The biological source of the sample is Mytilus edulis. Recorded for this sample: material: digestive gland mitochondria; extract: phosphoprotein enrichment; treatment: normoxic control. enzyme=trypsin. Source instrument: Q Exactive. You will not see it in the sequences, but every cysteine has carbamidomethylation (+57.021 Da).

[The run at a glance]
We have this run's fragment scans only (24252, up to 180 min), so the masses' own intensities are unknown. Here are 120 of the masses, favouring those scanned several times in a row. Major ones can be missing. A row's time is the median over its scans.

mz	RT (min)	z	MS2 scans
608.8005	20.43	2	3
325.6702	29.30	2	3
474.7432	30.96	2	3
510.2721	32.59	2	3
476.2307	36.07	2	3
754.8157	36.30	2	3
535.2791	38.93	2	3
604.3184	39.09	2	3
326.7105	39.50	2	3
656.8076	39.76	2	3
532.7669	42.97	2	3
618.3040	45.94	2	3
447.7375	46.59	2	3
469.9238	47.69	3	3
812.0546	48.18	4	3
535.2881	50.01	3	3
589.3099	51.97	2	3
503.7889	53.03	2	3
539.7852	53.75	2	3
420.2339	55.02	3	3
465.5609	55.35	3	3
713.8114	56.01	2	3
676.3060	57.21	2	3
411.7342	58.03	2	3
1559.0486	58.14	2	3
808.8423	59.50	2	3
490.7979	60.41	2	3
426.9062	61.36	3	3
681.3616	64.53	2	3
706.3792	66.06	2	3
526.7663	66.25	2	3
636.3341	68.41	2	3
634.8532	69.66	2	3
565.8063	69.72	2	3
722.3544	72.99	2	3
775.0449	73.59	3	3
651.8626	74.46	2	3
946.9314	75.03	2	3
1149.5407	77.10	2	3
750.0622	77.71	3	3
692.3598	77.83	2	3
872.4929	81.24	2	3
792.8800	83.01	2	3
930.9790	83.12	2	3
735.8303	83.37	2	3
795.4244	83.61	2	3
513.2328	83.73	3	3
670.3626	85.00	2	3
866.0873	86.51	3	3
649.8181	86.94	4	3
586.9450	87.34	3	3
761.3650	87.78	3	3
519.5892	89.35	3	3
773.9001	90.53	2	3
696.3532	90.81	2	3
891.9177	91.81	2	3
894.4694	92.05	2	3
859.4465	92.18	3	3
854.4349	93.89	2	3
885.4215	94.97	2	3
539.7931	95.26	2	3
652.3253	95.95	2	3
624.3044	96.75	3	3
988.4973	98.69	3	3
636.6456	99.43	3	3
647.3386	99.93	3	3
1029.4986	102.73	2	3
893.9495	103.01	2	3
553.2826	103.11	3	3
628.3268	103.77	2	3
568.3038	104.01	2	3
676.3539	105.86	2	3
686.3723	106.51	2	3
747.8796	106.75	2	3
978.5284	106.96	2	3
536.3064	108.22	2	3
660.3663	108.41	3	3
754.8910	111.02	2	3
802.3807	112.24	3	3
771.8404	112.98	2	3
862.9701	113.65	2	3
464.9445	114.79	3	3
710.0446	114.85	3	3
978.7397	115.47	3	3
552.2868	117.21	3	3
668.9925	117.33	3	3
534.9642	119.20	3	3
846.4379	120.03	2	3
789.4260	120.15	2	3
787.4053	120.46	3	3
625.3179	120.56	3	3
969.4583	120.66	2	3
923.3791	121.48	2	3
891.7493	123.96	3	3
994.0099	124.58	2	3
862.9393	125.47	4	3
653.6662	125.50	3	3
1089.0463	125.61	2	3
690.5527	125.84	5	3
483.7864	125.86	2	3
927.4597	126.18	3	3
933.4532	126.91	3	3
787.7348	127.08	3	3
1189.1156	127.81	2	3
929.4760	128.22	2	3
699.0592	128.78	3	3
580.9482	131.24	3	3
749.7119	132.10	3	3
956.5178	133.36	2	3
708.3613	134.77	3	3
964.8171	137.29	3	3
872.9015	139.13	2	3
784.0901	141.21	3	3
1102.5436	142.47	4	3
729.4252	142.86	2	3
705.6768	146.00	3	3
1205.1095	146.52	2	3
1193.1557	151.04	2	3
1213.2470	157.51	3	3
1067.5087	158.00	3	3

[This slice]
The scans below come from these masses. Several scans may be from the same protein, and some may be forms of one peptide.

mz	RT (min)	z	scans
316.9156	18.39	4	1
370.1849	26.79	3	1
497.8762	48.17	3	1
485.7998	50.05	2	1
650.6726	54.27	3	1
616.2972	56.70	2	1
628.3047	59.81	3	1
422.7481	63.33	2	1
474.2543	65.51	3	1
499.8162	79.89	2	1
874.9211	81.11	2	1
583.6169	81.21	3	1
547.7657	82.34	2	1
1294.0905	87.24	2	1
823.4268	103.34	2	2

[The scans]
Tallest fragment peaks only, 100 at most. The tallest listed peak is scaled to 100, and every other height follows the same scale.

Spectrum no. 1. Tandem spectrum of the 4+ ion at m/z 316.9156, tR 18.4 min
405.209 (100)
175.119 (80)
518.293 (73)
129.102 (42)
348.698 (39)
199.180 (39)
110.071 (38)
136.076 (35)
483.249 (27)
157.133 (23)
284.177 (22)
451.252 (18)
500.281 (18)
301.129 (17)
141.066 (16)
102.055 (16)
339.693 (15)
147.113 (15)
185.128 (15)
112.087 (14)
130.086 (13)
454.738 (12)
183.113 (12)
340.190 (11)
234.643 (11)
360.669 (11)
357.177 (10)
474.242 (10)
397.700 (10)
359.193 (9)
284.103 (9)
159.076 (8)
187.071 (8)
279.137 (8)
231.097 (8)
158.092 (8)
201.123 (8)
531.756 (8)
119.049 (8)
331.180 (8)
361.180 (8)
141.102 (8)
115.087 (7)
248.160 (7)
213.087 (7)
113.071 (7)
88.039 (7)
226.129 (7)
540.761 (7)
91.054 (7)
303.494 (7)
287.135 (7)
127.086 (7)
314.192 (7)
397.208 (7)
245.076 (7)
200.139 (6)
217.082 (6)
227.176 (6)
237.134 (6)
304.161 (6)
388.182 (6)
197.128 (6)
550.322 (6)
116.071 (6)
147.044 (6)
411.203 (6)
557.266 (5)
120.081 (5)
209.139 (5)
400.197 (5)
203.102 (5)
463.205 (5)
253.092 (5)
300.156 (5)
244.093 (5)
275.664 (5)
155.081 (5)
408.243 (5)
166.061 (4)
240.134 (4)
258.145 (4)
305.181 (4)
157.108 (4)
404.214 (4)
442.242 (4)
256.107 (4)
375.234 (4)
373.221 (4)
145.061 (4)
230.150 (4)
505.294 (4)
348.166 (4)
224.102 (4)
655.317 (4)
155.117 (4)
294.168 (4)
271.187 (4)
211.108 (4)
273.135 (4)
Candidate: IADGPDEVHRR (prob. 99%)
Source protein: ACAD10 (MEDL_20505, A0A8S3RDY9)
Fragment annotation:
88.04	imm D
102.06	imm E
110.07	imm H
112.09	imm R-NH3
157.11	y1-H2O
157.13	a2
158.09	y1-NH3
175.12	y1
185.13	b2
226.13	y3-NH3(2+)
234.64	y3(2+)
244.09	int ADG
275.66	y4-NH3(2+)
284.18	y4(2+)
300.16	b3
303.49	y7(3+)
314.19	y2-NH3
339.69	y5-H2O(2+)
348.70	y5(2+)
357.18	b4
397.21	y6-H2O(2+)
397.70	y6-NH3(2+)
451.25	y3-NH3
454.74	y7(2+)
474.24	y8-H2O(2+)
483.25	y8(2+)
531.76	y9-H2O(2+)
540.76	y9(2+)
550.32	y4-NH3

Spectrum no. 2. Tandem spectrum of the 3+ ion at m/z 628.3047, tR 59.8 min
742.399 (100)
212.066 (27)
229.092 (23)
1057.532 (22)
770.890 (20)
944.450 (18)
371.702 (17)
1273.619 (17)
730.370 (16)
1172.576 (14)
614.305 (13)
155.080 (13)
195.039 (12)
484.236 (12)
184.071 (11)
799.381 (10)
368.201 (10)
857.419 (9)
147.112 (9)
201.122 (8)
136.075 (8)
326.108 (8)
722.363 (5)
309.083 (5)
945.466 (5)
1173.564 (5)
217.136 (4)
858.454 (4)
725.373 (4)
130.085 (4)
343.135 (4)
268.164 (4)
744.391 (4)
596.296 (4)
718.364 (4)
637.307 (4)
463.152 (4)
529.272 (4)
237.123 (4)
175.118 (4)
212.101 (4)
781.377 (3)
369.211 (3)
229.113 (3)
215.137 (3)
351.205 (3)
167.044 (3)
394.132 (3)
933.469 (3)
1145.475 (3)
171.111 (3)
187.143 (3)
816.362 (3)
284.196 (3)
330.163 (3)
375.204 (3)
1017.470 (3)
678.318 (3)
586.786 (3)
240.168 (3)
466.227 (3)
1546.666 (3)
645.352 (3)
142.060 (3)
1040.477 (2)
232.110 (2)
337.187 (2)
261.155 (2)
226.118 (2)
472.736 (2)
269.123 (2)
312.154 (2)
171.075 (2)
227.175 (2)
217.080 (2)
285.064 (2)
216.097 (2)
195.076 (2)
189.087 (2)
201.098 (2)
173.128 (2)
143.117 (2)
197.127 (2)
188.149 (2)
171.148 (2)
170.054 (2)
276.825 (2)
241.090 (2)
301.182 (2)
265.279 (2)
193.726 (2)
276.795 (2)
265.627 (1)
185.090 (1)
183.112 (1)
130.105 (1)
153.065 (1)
Candidate: NNNPGITDLSDPNRPMK (prob. 99%)
Source protein: Mitochondria-eating protein (MEDL_28628, A0A8S3S2N4)
Fragment annotation:
130.09	y1-NH3
143.12	int GI-CO
147.11	y1
155.08	int PG
171.11	int GI
173.13	int LS-CO
183.11	int LS-H2O
187.14	int IT-CO
189.09	int TD-CO
197.13	int IT-H2O
201.10	a2
201.12	int LS
212.07	b2-NH3
212.10	int NP
215.14	int IT
217.08	int TD
229.09	b2
268.16	int PGI
269.12	int NPG
312.15	int ITD-H2O
326.11	b3-NH3
330.16	int ITD
343.14	b3
368.20	int PNR
369.21	int PGIT
371.70	y6(2+)
375.20	y3
472.74	y8(2+)
484.24	int PGITD
529.27	y9(2+)
586.79	y10(2+)
596.30	int PNRPM
637.31	y11(2+)
645.35	y5
722.36	y13(2+)
725.37	y6-NH3
742.40	y6
770.89	y14(2+)
857.42	y7
944.45	y8
1057.53	y9
1172.58	y10
1273.62	y11

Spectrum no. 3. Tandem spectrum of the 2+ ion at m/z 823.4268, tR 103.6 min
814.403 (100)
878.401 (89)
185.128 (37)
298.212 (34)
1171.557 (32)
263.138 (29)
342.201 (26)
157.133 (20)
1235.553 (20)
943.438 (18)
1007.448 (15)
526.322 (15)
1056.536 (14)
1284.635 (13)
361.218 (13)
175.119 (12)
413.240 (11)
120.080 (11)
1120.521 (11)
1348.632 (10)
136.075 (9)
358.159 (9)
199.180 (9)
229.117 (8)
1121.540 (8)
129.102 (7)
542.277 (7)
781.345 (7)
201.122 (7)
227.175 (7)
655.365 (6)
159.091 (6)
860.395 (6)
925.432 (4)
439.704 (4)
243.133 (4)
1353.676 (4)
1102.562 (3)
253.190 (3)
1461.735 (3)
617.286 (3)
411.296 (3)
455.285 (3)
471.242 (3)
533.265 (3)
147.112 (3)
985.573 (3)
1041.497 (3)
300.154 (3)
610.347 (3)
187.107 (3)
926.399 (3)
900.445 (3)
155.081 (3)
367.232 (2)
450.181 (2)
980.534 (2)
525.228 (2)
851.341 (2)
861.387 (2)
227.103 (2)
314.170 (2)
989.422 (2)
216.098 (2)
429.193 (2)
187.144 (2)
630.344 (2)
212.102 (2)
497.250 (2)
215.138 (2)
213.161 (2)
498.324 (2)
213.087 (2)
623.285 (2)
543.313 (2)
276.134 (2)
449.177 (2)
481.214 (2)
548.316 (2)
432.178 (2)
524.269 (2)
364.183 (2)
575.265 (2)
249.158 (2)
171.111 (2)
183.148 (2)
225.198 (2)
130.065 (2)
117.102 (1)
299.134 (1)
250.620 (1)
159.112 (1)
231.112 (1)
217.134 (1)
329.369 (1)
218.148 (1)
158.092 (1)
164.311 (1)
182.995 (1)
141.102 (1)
Candidate: AILLDLEPGTM[Oxidation]DSVR (prob. 99%)
Source protein: Tubulin beta chain (MEDL_33542, A0A8S3SMY1)
Fragment annotation:
157.13	a2
158.09	y1-NH3
175.12	y1
185.13	b2
298.21	b3
342.20	int LLD
358.16	int DLE
361.22	y3
411.30	b4
439.70	y8(2+)
455.29	int ILLD
471.24	int LDLE
498.32	a5
526.32	b5
623.29	y5
781.35	y7
814.40	y8-CH4SO
860.40	y8-H2O
878.40	y8
989.42	y9-H2O
1007.45	y9
1056.54	y10-CH4SO
1120.52	y10
1171.56	y11-CH4SO
1235.55	y11
1284.64	y12-CH4SO
1348.63	y12
1461.74	y13

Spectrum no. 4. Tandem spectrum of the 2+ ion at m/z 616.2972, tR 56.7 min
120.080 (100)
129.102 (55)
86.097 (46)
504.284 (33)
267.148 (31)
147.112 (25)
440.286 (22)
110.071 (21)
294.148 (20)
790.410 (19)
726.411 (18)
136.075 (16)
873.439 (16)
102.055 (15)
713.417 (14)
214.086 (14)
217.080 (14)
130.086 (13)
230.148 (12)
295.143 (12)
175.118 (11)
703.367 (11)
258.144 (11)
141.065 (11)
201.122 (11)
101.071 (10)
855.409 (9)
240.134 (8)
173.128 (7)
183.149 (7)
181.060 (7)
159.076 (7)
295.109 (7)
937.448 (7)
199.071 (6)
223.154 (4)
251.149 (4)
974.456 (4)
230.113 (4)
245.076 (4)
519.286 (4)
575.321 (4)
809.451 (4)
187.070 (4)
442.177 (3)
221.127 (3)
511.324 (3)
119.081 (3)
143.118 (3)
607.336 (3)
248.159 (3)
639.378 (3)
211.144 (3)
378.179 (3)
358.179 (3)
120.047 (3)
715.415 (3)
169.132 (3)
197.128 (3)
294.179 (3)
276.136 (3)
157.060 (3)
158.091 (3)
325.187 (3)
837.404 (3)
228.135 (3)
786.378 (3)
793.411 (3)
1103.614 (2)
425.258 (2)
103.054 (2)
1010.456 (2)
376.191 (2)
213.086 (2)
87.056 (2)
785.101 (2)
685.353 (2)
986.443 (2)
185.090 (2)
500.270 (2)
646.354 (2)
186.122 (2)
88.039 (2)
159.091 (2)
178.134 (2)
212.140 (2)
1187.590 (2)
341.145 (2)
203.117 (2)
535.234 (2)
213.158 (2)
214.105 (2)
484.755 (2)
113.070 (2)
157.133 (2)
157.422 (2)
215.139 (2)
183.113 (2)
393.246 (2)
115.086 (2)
Candidate: FFM[Oxidation]SGAAPIM[Oxidation]K (prob. 99%)
Source protein: long-chain-fatty-acid--CoA ligase (MEDL_51885, A0A8S3UBC2)
Fragment annotation:
86.10	imm L/I
120.08	imm F
129.10	y1-H2O
130.09	y1-NH3
147.11	y1
230.15	y2-CH4SO
240.13	int AAP
267.15	a2
276.14	y2-H2O
294.15	y2
295.14	b2
358.18	int PIM[Oxidation]
378.18	b3-CH4SO
440.29	y4-CH4SO
442.18	b3
504.28	y4
511.32	y5-CH4SO
575.32	y5
639.38	y7-CH4SO
646.35	y6
726.41	y8-CH4SO
790.41	y8
937.45	y9

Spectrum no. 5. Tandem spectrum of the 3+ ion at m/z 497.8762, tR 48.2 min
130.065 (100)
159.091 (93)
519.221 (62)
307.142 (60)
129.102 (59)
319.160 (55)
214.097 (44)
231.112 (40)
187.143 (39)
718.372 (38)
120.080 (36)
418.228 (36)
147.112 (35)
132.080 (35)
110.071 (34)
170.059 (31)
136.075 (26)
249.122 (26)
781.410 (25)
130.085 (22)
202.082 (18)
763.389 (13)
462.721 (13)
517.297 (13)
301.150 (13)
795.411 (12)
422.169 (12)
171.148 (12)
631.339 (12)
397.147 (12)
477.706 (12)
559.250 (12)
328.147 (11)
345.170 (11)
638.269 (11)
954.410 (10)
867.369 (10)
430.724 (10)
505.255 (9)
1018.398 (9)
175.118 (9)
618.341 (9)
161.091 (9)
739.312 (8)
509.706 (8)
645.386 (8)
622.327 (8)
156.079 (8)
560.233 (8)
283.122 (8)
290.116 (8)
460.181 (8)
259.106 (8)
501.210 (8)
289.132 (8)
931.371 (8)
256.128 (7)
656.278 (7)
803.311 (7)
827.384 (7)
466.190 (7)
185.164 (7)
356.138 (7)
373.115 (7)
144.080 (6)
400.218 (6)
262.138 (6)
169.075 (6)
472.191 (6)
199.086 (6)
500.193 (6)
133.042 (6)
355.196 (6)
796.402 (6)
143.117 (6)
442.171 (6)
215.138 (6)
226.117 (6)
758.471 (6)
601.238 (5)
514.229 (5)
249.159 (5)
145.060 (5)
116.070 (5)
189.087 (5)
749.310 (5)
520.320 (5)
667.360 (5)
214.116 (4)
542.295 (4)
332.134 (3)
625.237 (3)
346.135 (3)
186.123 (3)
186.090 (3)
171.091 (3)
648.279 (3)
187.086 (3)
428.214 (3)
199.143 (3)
Candidate: WWTSGAM[Oxidation]HPDCK (prob. 99%)
Source protein: ACAD10 (MEDL_20505, A0A8S3RDY9)
Fragment annotation:
110.07	imm H
129.10	y1-H2O
130.09	y1-NH3
133.04	imm C(cam)
147.11	y1
159.09	imm W
289.13	y2-H2O
290.12	y2-NH3
307.14	y2
345.17	a2
356.14	int AM[Oxidation]H
373.12	int PDC
422.17	y3
466.19	y8(2+)
477.71	y9-CH4SO(2+)
501.21	y4-H2O
509.71	y9(2+)
519.22	y4
560.23	y10(2+)
638.27	y5-H2O
656.28	y5
739.31	y6-CH4SO
803.31	y6
867.37	y8-CH4SO
931.37	y8
954.41	y9-CH4SO
1018.40	y9

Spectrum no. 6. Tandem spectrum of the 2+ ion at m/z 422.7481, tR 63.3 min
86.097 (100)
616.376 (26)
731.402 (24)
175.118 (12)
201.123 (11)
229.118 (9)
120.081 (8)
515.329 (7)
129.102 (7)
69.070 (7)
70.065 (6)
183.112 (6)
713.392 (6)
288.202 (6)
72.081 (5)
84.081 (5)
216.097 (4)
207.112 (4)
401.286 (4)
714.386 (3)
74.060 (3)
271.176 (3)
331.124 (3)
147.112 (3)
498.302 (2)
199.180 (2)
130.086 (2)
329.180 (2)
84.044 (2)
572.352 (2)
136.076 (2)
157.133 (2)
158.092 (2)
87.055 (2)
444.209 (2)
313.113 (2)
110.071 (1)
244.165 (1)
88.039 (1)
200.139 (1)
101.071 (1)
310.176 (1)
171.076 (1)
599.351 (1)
Candidate: IDTNILR (prob. 98%)
Source protein: Mitochondria-eating protein (MEDL_28628, A0A8S3S2N4)
Fragment annotation:
74.06	imm T
86.10	imm L/I
87.06	imm N
88.04	imm D
158.09	y1-NH3
175.12	y1
201.12	a2
216.10	int TN
229.12	b2
271.18	y2-NH3
288.20	y2
313.11	int DTN-H2O
329.18	int TNI
331.12	int DTN
401.29	y3
444.21	b4
498.30	y4-NH3
515.33	y4
599.35	y5-NH3
616.38	y5
713.39	y6-H2O
731.40	y6

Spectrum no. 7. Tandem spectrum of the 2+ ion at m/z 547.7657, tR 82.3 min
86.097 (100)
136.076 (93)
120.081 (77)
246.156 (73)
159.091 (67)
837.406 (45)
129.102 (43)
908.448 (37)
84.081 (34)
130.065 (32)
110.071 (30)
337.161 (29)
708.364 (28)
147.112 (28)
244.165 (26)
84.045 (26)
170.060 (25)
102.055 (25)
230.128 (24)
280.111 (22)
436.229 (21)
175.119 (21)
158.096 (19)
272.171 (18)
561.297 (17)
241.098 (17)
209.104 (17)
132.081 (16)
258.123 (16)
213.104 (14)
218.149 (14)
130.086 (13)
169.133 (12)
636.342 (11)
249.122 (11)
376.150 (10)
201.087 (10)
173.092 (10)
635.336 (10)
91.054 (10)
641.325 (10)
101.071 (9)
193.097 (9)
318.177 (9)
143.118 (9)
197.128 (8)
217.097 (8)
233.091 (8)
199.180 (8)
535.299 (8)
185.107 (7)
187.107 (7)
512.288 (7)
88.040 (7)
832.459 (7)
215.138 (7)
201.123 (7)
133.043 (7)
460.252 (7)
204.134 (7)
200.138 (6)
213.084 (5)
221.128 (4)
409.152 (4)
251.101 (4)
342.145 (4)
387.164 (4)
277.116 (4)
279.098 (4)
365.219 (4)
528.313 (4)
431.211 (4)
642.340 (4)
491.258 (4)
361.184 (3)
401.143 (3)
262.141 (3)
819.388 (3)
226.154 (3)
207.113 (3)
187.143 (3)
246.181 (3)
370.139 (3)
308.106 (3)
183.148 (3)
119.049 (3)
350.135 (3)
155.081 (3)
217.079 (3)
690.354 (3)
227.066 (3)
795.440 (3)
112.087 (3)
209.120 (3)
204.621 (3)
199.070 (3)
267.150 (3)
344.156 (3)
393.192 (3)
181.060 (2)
Candidate: WAEEERFK (prob. 95%)
Source protein: TMEM237 (MEDL_30106, A0A8S3SAP5)
Fragment annotation:
84.05	imm E-H2O
84.08	imm K-NH3
102.06	imm E
112.09	imm R-NH3
120.08	imm F
129.10	y1-H2O
130.09	y1-NH3
147.11	y1
159.09	imm W
230.13	a2
258.12	b2
387.16	b3
690.35	y5-H2O
708.36	y5
837.41	y6
908.45	y7
Likely interfering peptide: AHQVVEDGYEFFAK [z=3] - b2 209.10, y2 218.15, b3 337.16, y3 365.22, b4 436.23, y4 512.29, b5 535.30, y5 641.33

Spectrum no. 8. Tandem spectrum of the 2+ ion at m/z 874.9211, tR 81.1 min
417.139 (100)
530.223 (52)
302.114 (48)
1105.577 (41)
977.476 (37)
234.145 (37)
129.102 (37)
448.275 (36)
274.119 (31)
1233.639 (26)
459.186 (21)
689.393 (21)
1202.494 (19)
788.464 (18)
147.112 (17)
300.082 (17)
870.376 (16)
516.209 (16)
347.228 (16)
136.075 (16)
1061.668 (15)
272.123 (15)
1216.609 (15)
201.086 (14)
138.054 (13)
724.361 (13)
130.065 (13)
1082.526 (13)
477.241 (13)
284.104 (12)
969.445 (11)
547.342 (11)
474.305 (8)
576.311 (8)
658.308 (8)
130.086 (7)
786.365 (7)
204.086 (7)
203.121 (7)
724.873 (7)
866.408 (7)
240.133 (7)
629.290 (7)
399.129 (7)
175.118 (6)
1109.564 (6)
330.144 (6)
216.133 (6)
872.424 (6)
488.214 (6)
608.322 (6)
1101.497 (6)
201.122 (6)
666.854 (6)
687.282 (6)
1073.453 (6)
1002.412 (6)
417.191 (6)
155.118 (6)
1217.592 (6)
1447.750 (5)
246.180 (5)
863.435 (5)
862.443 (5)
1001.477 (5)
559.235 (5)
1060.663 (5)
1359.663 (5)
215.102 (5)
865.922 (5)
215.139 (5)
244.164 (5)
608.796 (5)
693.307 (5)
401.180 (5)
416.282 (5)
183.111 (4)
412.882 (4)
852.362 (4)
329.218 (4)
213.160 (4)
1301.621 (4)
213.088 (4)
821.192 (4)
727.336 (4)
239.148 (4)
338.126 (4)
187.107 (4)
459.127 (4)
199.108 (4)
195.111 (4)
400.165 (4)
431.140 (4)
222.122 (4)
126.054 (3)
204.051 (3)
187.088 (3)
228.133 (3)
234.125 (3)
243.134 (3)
Candidate: DWDVQKDDAEVTLSK (prob. 99%)
Source protein: Uncharacterized protein (MEDL_16221, A0A8S3QWV2)
Fragment annotation:
129.10	y1-H2O
130.09	y1-NH3
147.11	y1
183.11	int VT-H2O
187.11	int DV-CO
201.09	int AE
201.12	int VT
215.10	int DV
215.14	int TL
216.13	y2-H2O
228.13	int VQ
234.15	y2
274.12	a2
284.10	b2-H2O
302.11	b2
329.22	y3-H2O
347.23	y3
399.13	b3-H2O
401.18	int WDV
417.14	b3
431.14	int DDAE
448.28	y4
488.21	a4
516.21	b4
547.34	y5
608.32	y11-H2O(2+)
608.80	y11-NH3(2+)
666.85	y12(2+)
724.36	y13(2+)
862.44	y8
865.92	precursor-H2O(2+)
866.41	precursor-NH3(2+)
977.48	y9
1002.41	b8
1073.45	b9
1105.58	y10
1202.49	b10
1216.61	y11-NH3
1233.64	y11

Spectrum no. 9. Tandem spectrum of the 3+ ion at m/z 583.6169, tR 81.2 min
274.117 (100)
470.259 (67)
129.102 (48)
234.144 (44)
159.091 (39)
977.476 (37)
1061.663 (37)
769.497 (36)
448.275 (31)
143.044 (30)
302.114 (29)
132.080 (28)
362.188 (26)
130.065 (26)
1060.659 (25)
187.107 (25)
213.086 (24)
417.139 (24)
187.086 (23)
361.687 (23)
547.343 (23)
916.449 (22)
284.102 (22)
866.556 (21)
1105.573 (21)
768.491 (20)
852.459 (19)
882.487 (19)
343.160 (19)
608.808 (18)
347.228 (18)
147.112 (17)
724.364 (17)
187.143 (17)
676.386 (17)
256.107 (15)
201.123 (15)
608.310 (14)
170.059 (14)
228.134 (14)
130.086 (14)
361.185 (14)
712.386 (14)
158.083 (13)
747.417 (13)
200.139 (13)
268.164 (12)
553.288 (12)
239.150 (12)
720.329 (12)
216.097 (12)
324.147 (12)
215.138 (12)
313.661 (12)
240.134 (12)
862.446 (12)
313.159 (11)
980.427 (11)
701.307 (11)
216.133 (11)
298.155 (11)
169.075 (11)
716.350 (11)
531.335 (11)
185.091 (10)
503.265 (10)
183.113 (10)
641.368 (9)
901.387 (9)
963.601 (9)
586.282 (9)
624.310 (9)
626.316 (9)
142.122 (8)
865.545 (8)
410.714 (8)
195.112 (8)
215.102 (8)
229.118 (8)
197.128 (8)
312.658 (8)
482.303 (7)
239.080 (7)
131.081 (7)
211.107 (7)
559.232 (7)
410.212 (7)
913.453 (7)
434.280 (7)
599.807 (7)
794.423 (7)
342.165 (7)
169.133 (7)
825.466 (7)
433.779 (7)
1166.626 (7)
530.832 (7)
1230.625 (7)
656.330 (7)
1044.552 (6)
The same neutral mass as scan 8, in a different charge state and at about the same time. Recurring here: that scan's y2, y3, y4, y5, y8, y9, y10 and y13(2+).
Candidate: DWDVQKDDAEVTLSK (prob. 99%)
Source protein: Uncharacterized protein (MEDL_16221, A0A8S3QWV2)
Fragment annotation:
129.10	y1-H2O
130.09	y1-NH3
147.11	y1
159.09	imm W
216.13	y2-H2O
234.14	y2
274.12	a2
284.10	b2-H2O
302.11	b2
343.16	int DVQ
347.23	y3
417.14	b3
448.28	y4
547.34	y5
553.29	y10(2+)
608.31	y11-H2O(2+)
608.81	y11-NH3(2+)
676.39	y6
724.36	y13(2+)
747.42	y7
862.45	y8
977.48	y9
1105.57	y10

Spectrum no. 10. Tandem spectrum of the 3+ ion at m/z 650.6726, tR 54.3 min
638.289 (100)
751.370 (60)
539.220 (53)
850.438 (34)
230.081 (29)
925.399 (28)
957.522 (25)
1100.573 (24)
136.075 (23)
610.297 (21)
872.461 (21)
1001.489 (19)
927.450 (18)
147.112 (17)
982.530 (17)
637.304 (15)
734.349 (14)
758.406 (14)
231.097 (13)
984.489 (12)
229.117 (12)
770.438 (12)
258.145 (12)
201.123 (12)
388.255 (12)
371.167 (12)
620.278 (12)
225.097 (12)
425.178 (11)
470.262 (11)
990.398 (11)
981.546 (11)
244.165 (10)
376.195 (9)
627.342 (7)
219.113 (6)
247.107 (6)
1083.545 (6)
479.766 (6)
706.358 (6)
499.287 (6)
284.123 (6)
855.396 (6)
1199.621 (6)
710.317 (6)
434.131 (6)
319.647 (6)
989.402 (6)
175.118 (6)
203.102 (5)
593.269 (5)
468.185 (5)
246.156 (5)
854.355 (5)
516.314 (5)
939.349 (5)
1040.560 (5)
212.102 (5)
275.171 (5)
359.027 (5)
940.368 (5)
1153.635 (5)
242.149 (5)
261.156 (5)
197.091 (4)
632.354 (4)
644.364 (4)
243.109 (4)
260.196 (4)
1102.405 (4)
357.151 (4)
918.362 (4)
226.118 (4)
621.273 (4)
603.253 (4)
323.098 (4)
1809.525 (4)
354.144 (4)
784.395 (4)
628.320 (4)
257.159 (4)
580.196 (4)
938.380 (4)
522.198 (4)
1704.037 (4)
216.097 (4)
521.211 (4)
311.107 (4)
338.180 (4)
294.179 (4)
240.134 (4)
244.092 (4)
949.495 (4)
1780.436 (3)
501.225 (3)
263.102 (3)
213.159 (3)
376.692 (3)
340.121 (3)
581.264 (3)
Candidate: HSEANVLVVENNQQLQK (prob. 99%)
Source protein: long-chain-fatty-acid--CoA ligase (MEDL_51885, A0A8S3UBC2)
Fragment annotation:
147.11	y1
201.12	int VE-CO
213.16	int VL
216.10	int EN-CO
225.10	b2
229.12	int VE
242.15	int QL
243.11	int NQ
244.09	int EN
257.16	y2-H2O
258.15	y2-NH3
275.17	y2
319.65	b6(2+)
354.14	b3
357.15	int NNQ
371.17	int NQQ
376.20	b7(2+)
388.26	y3
425.18	b4
499.29	y4-NH3
516.31	y4
521.21	b5-H2O
522.20	b5-NH3
539.22	b5
610.30	a6
620.28	b6-H2O
621.27	b6-NH3
627.34	y5-NH3
638.29	b6
644.36	y5
734.35	b7-NH3
751.37	b7
758.41	y6
850.44	b8
872.46	y7
949.50	b9
984.49	y8-NH3
1001.49	y8
1083.55	y9-NH3
1100.57	y9
1199.62	y10

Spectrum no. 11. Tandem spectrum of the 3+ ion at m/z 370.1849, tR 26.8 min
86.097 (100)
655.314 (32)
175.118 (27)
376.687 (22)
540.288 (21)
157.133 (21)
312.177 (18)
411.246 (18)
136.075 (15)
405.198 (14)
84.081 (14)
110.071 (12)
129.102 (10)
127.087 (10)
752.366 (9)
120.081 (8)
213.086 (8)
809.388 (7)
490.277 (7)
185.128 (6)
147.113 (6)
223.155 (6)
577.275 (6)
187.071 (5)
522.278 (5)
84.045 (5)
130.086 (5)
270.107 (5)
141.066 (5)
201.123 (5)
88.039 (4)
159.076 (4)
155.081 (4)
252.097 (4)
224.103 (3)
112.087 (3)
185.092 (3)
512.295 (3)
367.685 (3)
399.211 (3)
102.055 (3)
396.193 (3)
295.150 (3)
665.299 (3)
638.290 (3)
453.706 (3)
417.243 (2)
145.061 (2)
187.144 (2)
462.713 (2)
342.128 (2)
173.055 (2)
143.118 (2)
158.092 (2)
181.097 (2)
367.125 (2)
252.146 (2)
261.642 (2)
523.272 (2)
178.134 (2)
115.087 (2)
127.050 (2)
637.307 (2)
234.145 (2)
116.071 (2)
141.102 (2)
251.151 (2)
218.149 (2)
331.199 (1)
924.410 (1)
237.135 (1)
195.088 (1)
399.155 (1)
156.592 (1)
Against scan 1, the neutral mass is about 156.10 Da lighter. Shared peaks include that scan's b2 and y1. Shifted by that mass, divided by the ion's charge: that scan's y3(2+) to 156.59 (y2(2+) here), y7(2+) to 376.69 (y6(2+) here), y8(2+) to 405.20 (y7(2+) here), y9(2+) to 462.71 (y8(2+) here).
Candidate: IADGPDEVHR (prob. 99%)
Source protein: ACAD10 (MEDL_20505, A0A8S3RDY9)
Fragment annotation:
84.05	imm E-H2O
86.10	imm L/I
88.04	imm D
102.06	imm E
110.07	imm H
112.09	imm R-NH3
127.09	int GP-CO
145.06	int DG-CO
155.08	int GP
156.59	y2(2+)
157.13	a2
158.09	y1-NH3
159.08	int AD-CO
173.06	int DG
175.12	y1
185.09	int PD-CO
185.13	b2
187.07	int AD
213.09	int PD
237.14	int VH
261.64	y4-H2O(2+)
270.11	int DGP
295.15	y2-NH3
312.18	y2
342.13	int PDE
367.69	y6-H2O(2+)
376.69	y6(2+)
396.19	y7-H2O(2+)
405.20	y7(2+)
411.25	y3
453.71	y8-H2O(2+)
462.71	y8(2+)
522.28	y4-H2O
540.29	y4
637.31	y5-H2O
638.29	y5-NH3
655.31	y5
752.37	y6
809.39	y7
924.41	y8

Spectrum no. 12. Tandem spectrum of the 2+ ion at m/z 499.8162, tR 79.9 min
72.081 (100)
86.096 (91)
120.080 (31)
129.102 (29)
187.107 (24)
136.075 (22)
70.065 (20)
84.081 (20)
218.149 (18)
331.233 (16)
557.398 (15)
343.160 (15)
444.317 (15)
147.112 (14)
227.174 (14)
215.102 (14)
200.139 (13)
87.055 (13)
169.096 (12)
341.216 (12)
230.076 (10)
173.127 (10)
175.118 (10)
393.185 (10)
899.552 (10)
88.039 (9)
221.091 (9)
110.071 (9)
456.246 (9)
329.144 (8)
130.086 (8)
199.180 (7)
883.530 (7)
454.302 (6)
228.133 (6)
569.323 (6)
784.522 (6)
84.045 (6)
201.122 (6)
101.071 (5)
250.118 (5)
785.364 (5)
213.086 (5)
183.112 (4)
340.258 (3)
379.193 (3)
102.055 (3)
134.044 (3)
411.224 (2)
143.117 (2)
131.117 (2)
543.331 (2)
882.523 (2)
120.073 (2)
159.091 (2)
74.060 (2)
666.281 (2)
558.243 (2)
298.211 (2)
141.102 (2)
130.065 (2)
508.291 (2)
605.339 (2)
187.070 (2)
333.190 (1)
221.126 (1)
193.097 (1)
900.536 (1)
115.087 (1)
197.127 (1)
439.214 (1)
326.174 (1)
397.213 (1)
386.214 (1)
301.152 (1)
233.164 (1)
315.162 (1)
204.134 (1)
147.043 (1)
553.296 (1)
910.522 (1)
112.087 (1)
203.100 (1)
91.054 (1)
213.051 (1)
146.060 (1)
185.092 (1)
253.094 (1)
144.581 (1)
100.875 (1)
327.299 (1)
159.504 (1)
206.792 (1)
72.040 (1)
Candidate: VTGSPLILAK (prob. 99%)
Source protein: Fibronectin type-III domain-containing protein (MEDL_26434, A0A8S3RUV9)
Fragment annotation:
70.07	imm P
72.08	imm V
74.06	imm T
84.08	imm K-NH3
86.10	imm L/I
129.10	y1-H2O
130.09	y1-NH3
147.11	y1
173.13	a2
183.11	b2-H2O
185.09	int SP
199.18	int LI-CO
200.14	y2-H2O
201.12	b2
218.15	y2
227.17	int LI
298.21	int ILA
331.23	y3
340.26	int LIL
343.16	int TGSP
444.32	y4
557.40	y5
882.52	y9-NH3
899.55	y9

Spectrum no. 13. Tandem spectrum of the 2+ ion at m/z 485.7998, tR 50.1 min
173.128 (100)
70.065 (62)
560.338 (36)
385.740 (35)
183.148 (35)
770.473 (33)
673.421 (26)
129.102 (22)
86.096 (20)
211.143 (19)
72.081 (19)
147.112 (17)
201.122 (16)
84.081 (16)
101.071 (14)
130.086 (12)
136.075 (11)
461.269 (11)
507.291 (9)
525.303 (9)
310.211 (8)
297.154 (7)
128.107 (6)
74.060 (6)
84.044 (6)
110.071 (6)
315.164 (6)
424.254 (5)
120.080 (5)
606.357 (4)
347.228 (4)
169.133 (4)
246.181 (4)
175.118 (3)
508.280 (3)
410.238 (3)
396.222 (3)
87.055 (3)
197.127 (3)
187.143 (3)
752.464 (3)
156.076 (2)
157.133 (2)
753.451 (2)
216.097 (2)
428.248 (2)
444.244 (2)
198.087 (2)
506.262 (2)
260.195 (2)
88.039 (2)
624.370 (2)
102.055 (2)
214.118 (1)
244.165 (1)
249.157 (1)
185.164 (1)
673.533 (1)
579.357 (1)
Candidate: TVPLVNTVK (prob. 99%)
Source protein: Uncharacterized protein (MEDL_16221, A0A8S3QWV2)
Fragment annotation:
70.07	imm P
72.08	imm V
74.06	a1
84.08	imm K-NH3
86.10	imm L/I
87.06	imm N
129.10	y1-H2O
130.09	y1-NH3
147.11	y1
169.13	int VP-CO
173.13	a2
183.15	int PL-CO
197.13	int VP
198.09	int NT-H2O
201.12	b2
211.14	int PL
214.12	int VN
216.10	int NT
246.18	y2
297.15	int VNT-H2O
310.21	int VPL
315.16	int VNT
347.23	y3
385.74	y7(2+)
424.25	int PLVN
428.25	int LVNT
444.24	y4-NH3
461.27	y4
525.30	int PLVNT
560.34	y5
606.36	b6-H2O
624.37	b6
673.42	y6
752.46	y7-H2O
753.45	y7-NH3
770.47	y7

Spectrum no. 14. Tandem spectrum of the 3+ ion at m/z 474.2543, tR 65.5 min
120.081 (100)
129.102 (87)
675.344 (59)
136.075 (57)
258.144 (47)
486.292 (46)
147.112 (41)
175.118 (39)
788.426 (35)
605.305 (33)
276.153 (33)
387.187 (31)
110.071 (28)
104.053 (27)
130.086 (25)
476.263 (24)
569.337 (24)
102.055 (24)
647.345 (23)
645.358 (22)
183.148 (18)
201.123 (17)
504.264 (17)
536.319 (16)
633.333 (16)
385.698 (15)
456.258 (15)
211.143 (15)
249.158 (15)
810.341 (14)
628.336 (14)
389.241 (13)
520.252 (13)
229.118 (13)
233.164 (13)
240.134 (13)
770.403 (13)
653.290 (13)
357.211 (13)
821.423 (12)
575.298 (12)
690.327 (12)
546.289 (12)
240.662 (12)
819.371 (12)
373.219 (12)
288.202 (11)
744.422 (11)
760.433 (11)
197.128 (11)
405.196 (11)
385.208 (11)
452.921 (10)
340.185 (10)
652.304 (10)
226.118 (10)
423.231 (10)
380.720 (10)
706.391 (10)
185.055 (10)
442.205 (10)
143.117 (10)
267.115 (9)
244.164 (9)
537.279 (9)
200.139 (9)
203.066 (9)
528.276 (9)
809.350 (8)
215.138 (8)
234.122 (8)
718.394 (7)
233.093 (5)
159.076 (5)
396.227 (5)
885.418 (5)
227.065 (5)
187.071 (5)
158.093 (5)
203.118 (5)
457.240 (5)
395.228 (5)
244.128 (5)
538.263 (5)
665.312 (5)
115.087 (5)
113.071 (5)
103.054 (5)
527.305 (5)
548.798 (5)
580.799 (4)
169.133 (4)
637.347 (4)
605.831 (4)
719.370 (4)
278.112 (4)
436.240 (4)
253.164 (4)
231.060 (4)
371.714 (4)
Candidate: FIREEIM[Oxidation]PLEK (prob. 99%)
Source protein: ACAD10 (MEDL_20505, A0A8S3RDY9)
Fragment annotation:
102.06	imm E
104.05	imm M
120.08	imm F
129.10	y1-H2O
130.09	y1-NH3
147.11	y1
233.16	a2
258.14	y2-H2O
276.15	y2
340.19	int PLE
389.24	y3
452.92	precursor-CH4SO(3+)
486.29	y4
528.28	int IREE
548.80	y9-CH4SO(2+)
580.80	y9(2+)
628.34	y10-H2O(2+)
633.33	y5
637.35	y10(2+)
647.35	a5
675.34	b5
760.43	a6
788.43	b6

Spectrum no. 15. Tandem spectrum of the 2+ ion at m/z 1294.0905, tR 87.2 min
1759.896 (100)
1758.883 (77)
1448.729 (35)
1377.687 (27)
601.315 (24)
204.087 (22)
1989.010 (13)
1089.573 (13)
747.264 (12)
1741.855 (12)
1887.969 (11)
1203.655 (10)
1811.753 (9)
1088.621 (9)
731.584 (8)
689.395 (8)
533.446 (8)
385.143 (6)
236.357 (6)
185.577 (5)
Candidate: SCFGM[Oxidation]TEPNVASSDATNIQSSIVR (prob. 90%)
Source protein: ACAD10 (MEDL_20505, A0A8S3RDY9)
Fragment annotation:
689.40	y6
1088.62	y10
1203.66	y11
1377.69	y13
1448.73	y14
1741.86	y17-NH3
1758.88	y17
1759.90	y17+i
1887.97	y18
1989.01	y19

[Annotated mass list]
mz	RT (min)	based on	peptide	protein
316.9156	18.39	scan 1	IADGPDEVHRR	ACAD10 (A0A8S3RDY9)
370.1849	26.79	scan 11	IADGPDEVHR	ACAD10 (A0A8S3RDY9)
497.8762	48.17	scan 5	WWTSGAM[Oxidation]HPDCK	ACAD10 (A0A8S3RDY9)
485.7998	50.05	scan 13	TVPLVNTVK	Uncharacterized protein (A0A8S3QWV2)
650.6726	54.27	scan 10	HSEANVLVVENNQQLQK	long-chain-fatty-acid--CoA ligase (A0A8S3UBC2)
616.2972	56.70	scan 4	FFM[Oxidation]SGAAPIM[Oxidation]K	long-chain-fatty-acid--CoA ligase (A0A8S3UBC2)
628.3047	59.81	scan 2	NNNPGITDLSDPNRPMK	Mitochondria-eating protein (A0A8S3S2N4)
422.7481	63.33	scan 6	IDTNILR	Mitochondria-eating protein (A0A8S3S2N4)
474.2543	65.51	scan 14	FIREEIM[Oxidation]PLEK	ACAD10 (A0A8S3RDY9)
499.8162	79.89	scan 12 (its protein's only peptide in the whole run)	VTGSPLILAK	Fibronectin type-III domain-containing protein (A0A8S3RUV9) (rests on one peptide)
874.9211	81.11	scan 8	DWDVQKDDAEVTLSK	Uncharacterized protein (A0A8S3QWV2)
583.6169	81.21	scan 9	DWDVQKDDAEVTLSK	Uncharacterized protein (A0A8S3QWV2)
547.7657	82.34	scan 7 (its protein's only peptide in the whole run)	WAEEERFK	TMEM237 (A0A8S3SAP5) (rests on one peptide)
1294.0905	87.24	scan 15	SCFGM[Oxidation]TEPNVASSDATNIQSSIVR	ACAD10 (A0A8S3RDY9)
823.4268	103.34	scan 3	AILLDLEPGTM[Oxidation]DSVR	Tubulin beta chain (A0A8S3SMY1)

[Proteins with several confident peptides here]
- Scans 1, 5, 11, 14 and 15: 5 peptides of ACAD10 (MEDL_20505, A0A8S3RDY9). These scans cover residues 114-124, 227-250, 262-273 and 458-468 of its 483 residues.
- Scans 2 and 6: 2 peptides of Mitochondria-eating protein (MEDL_28628, A0A8S3S2N4). These scans cover residues 228-244 and 404-410 of its 448 residues.
- Scans 4 and 10: 2 peptides of long-chain-fatty-acid--CoA ligase (MEDL_51885, A0A8S3UBC2). These scans cover residues 427-443 and 702-712 of its 2675 residues.
- Scans 8, 9 and 13: 2 peptides of Uncharacterized protein (MEDL_16221, A0A8S3QWV2). These scans cover residues 105-128 of its 182 residues.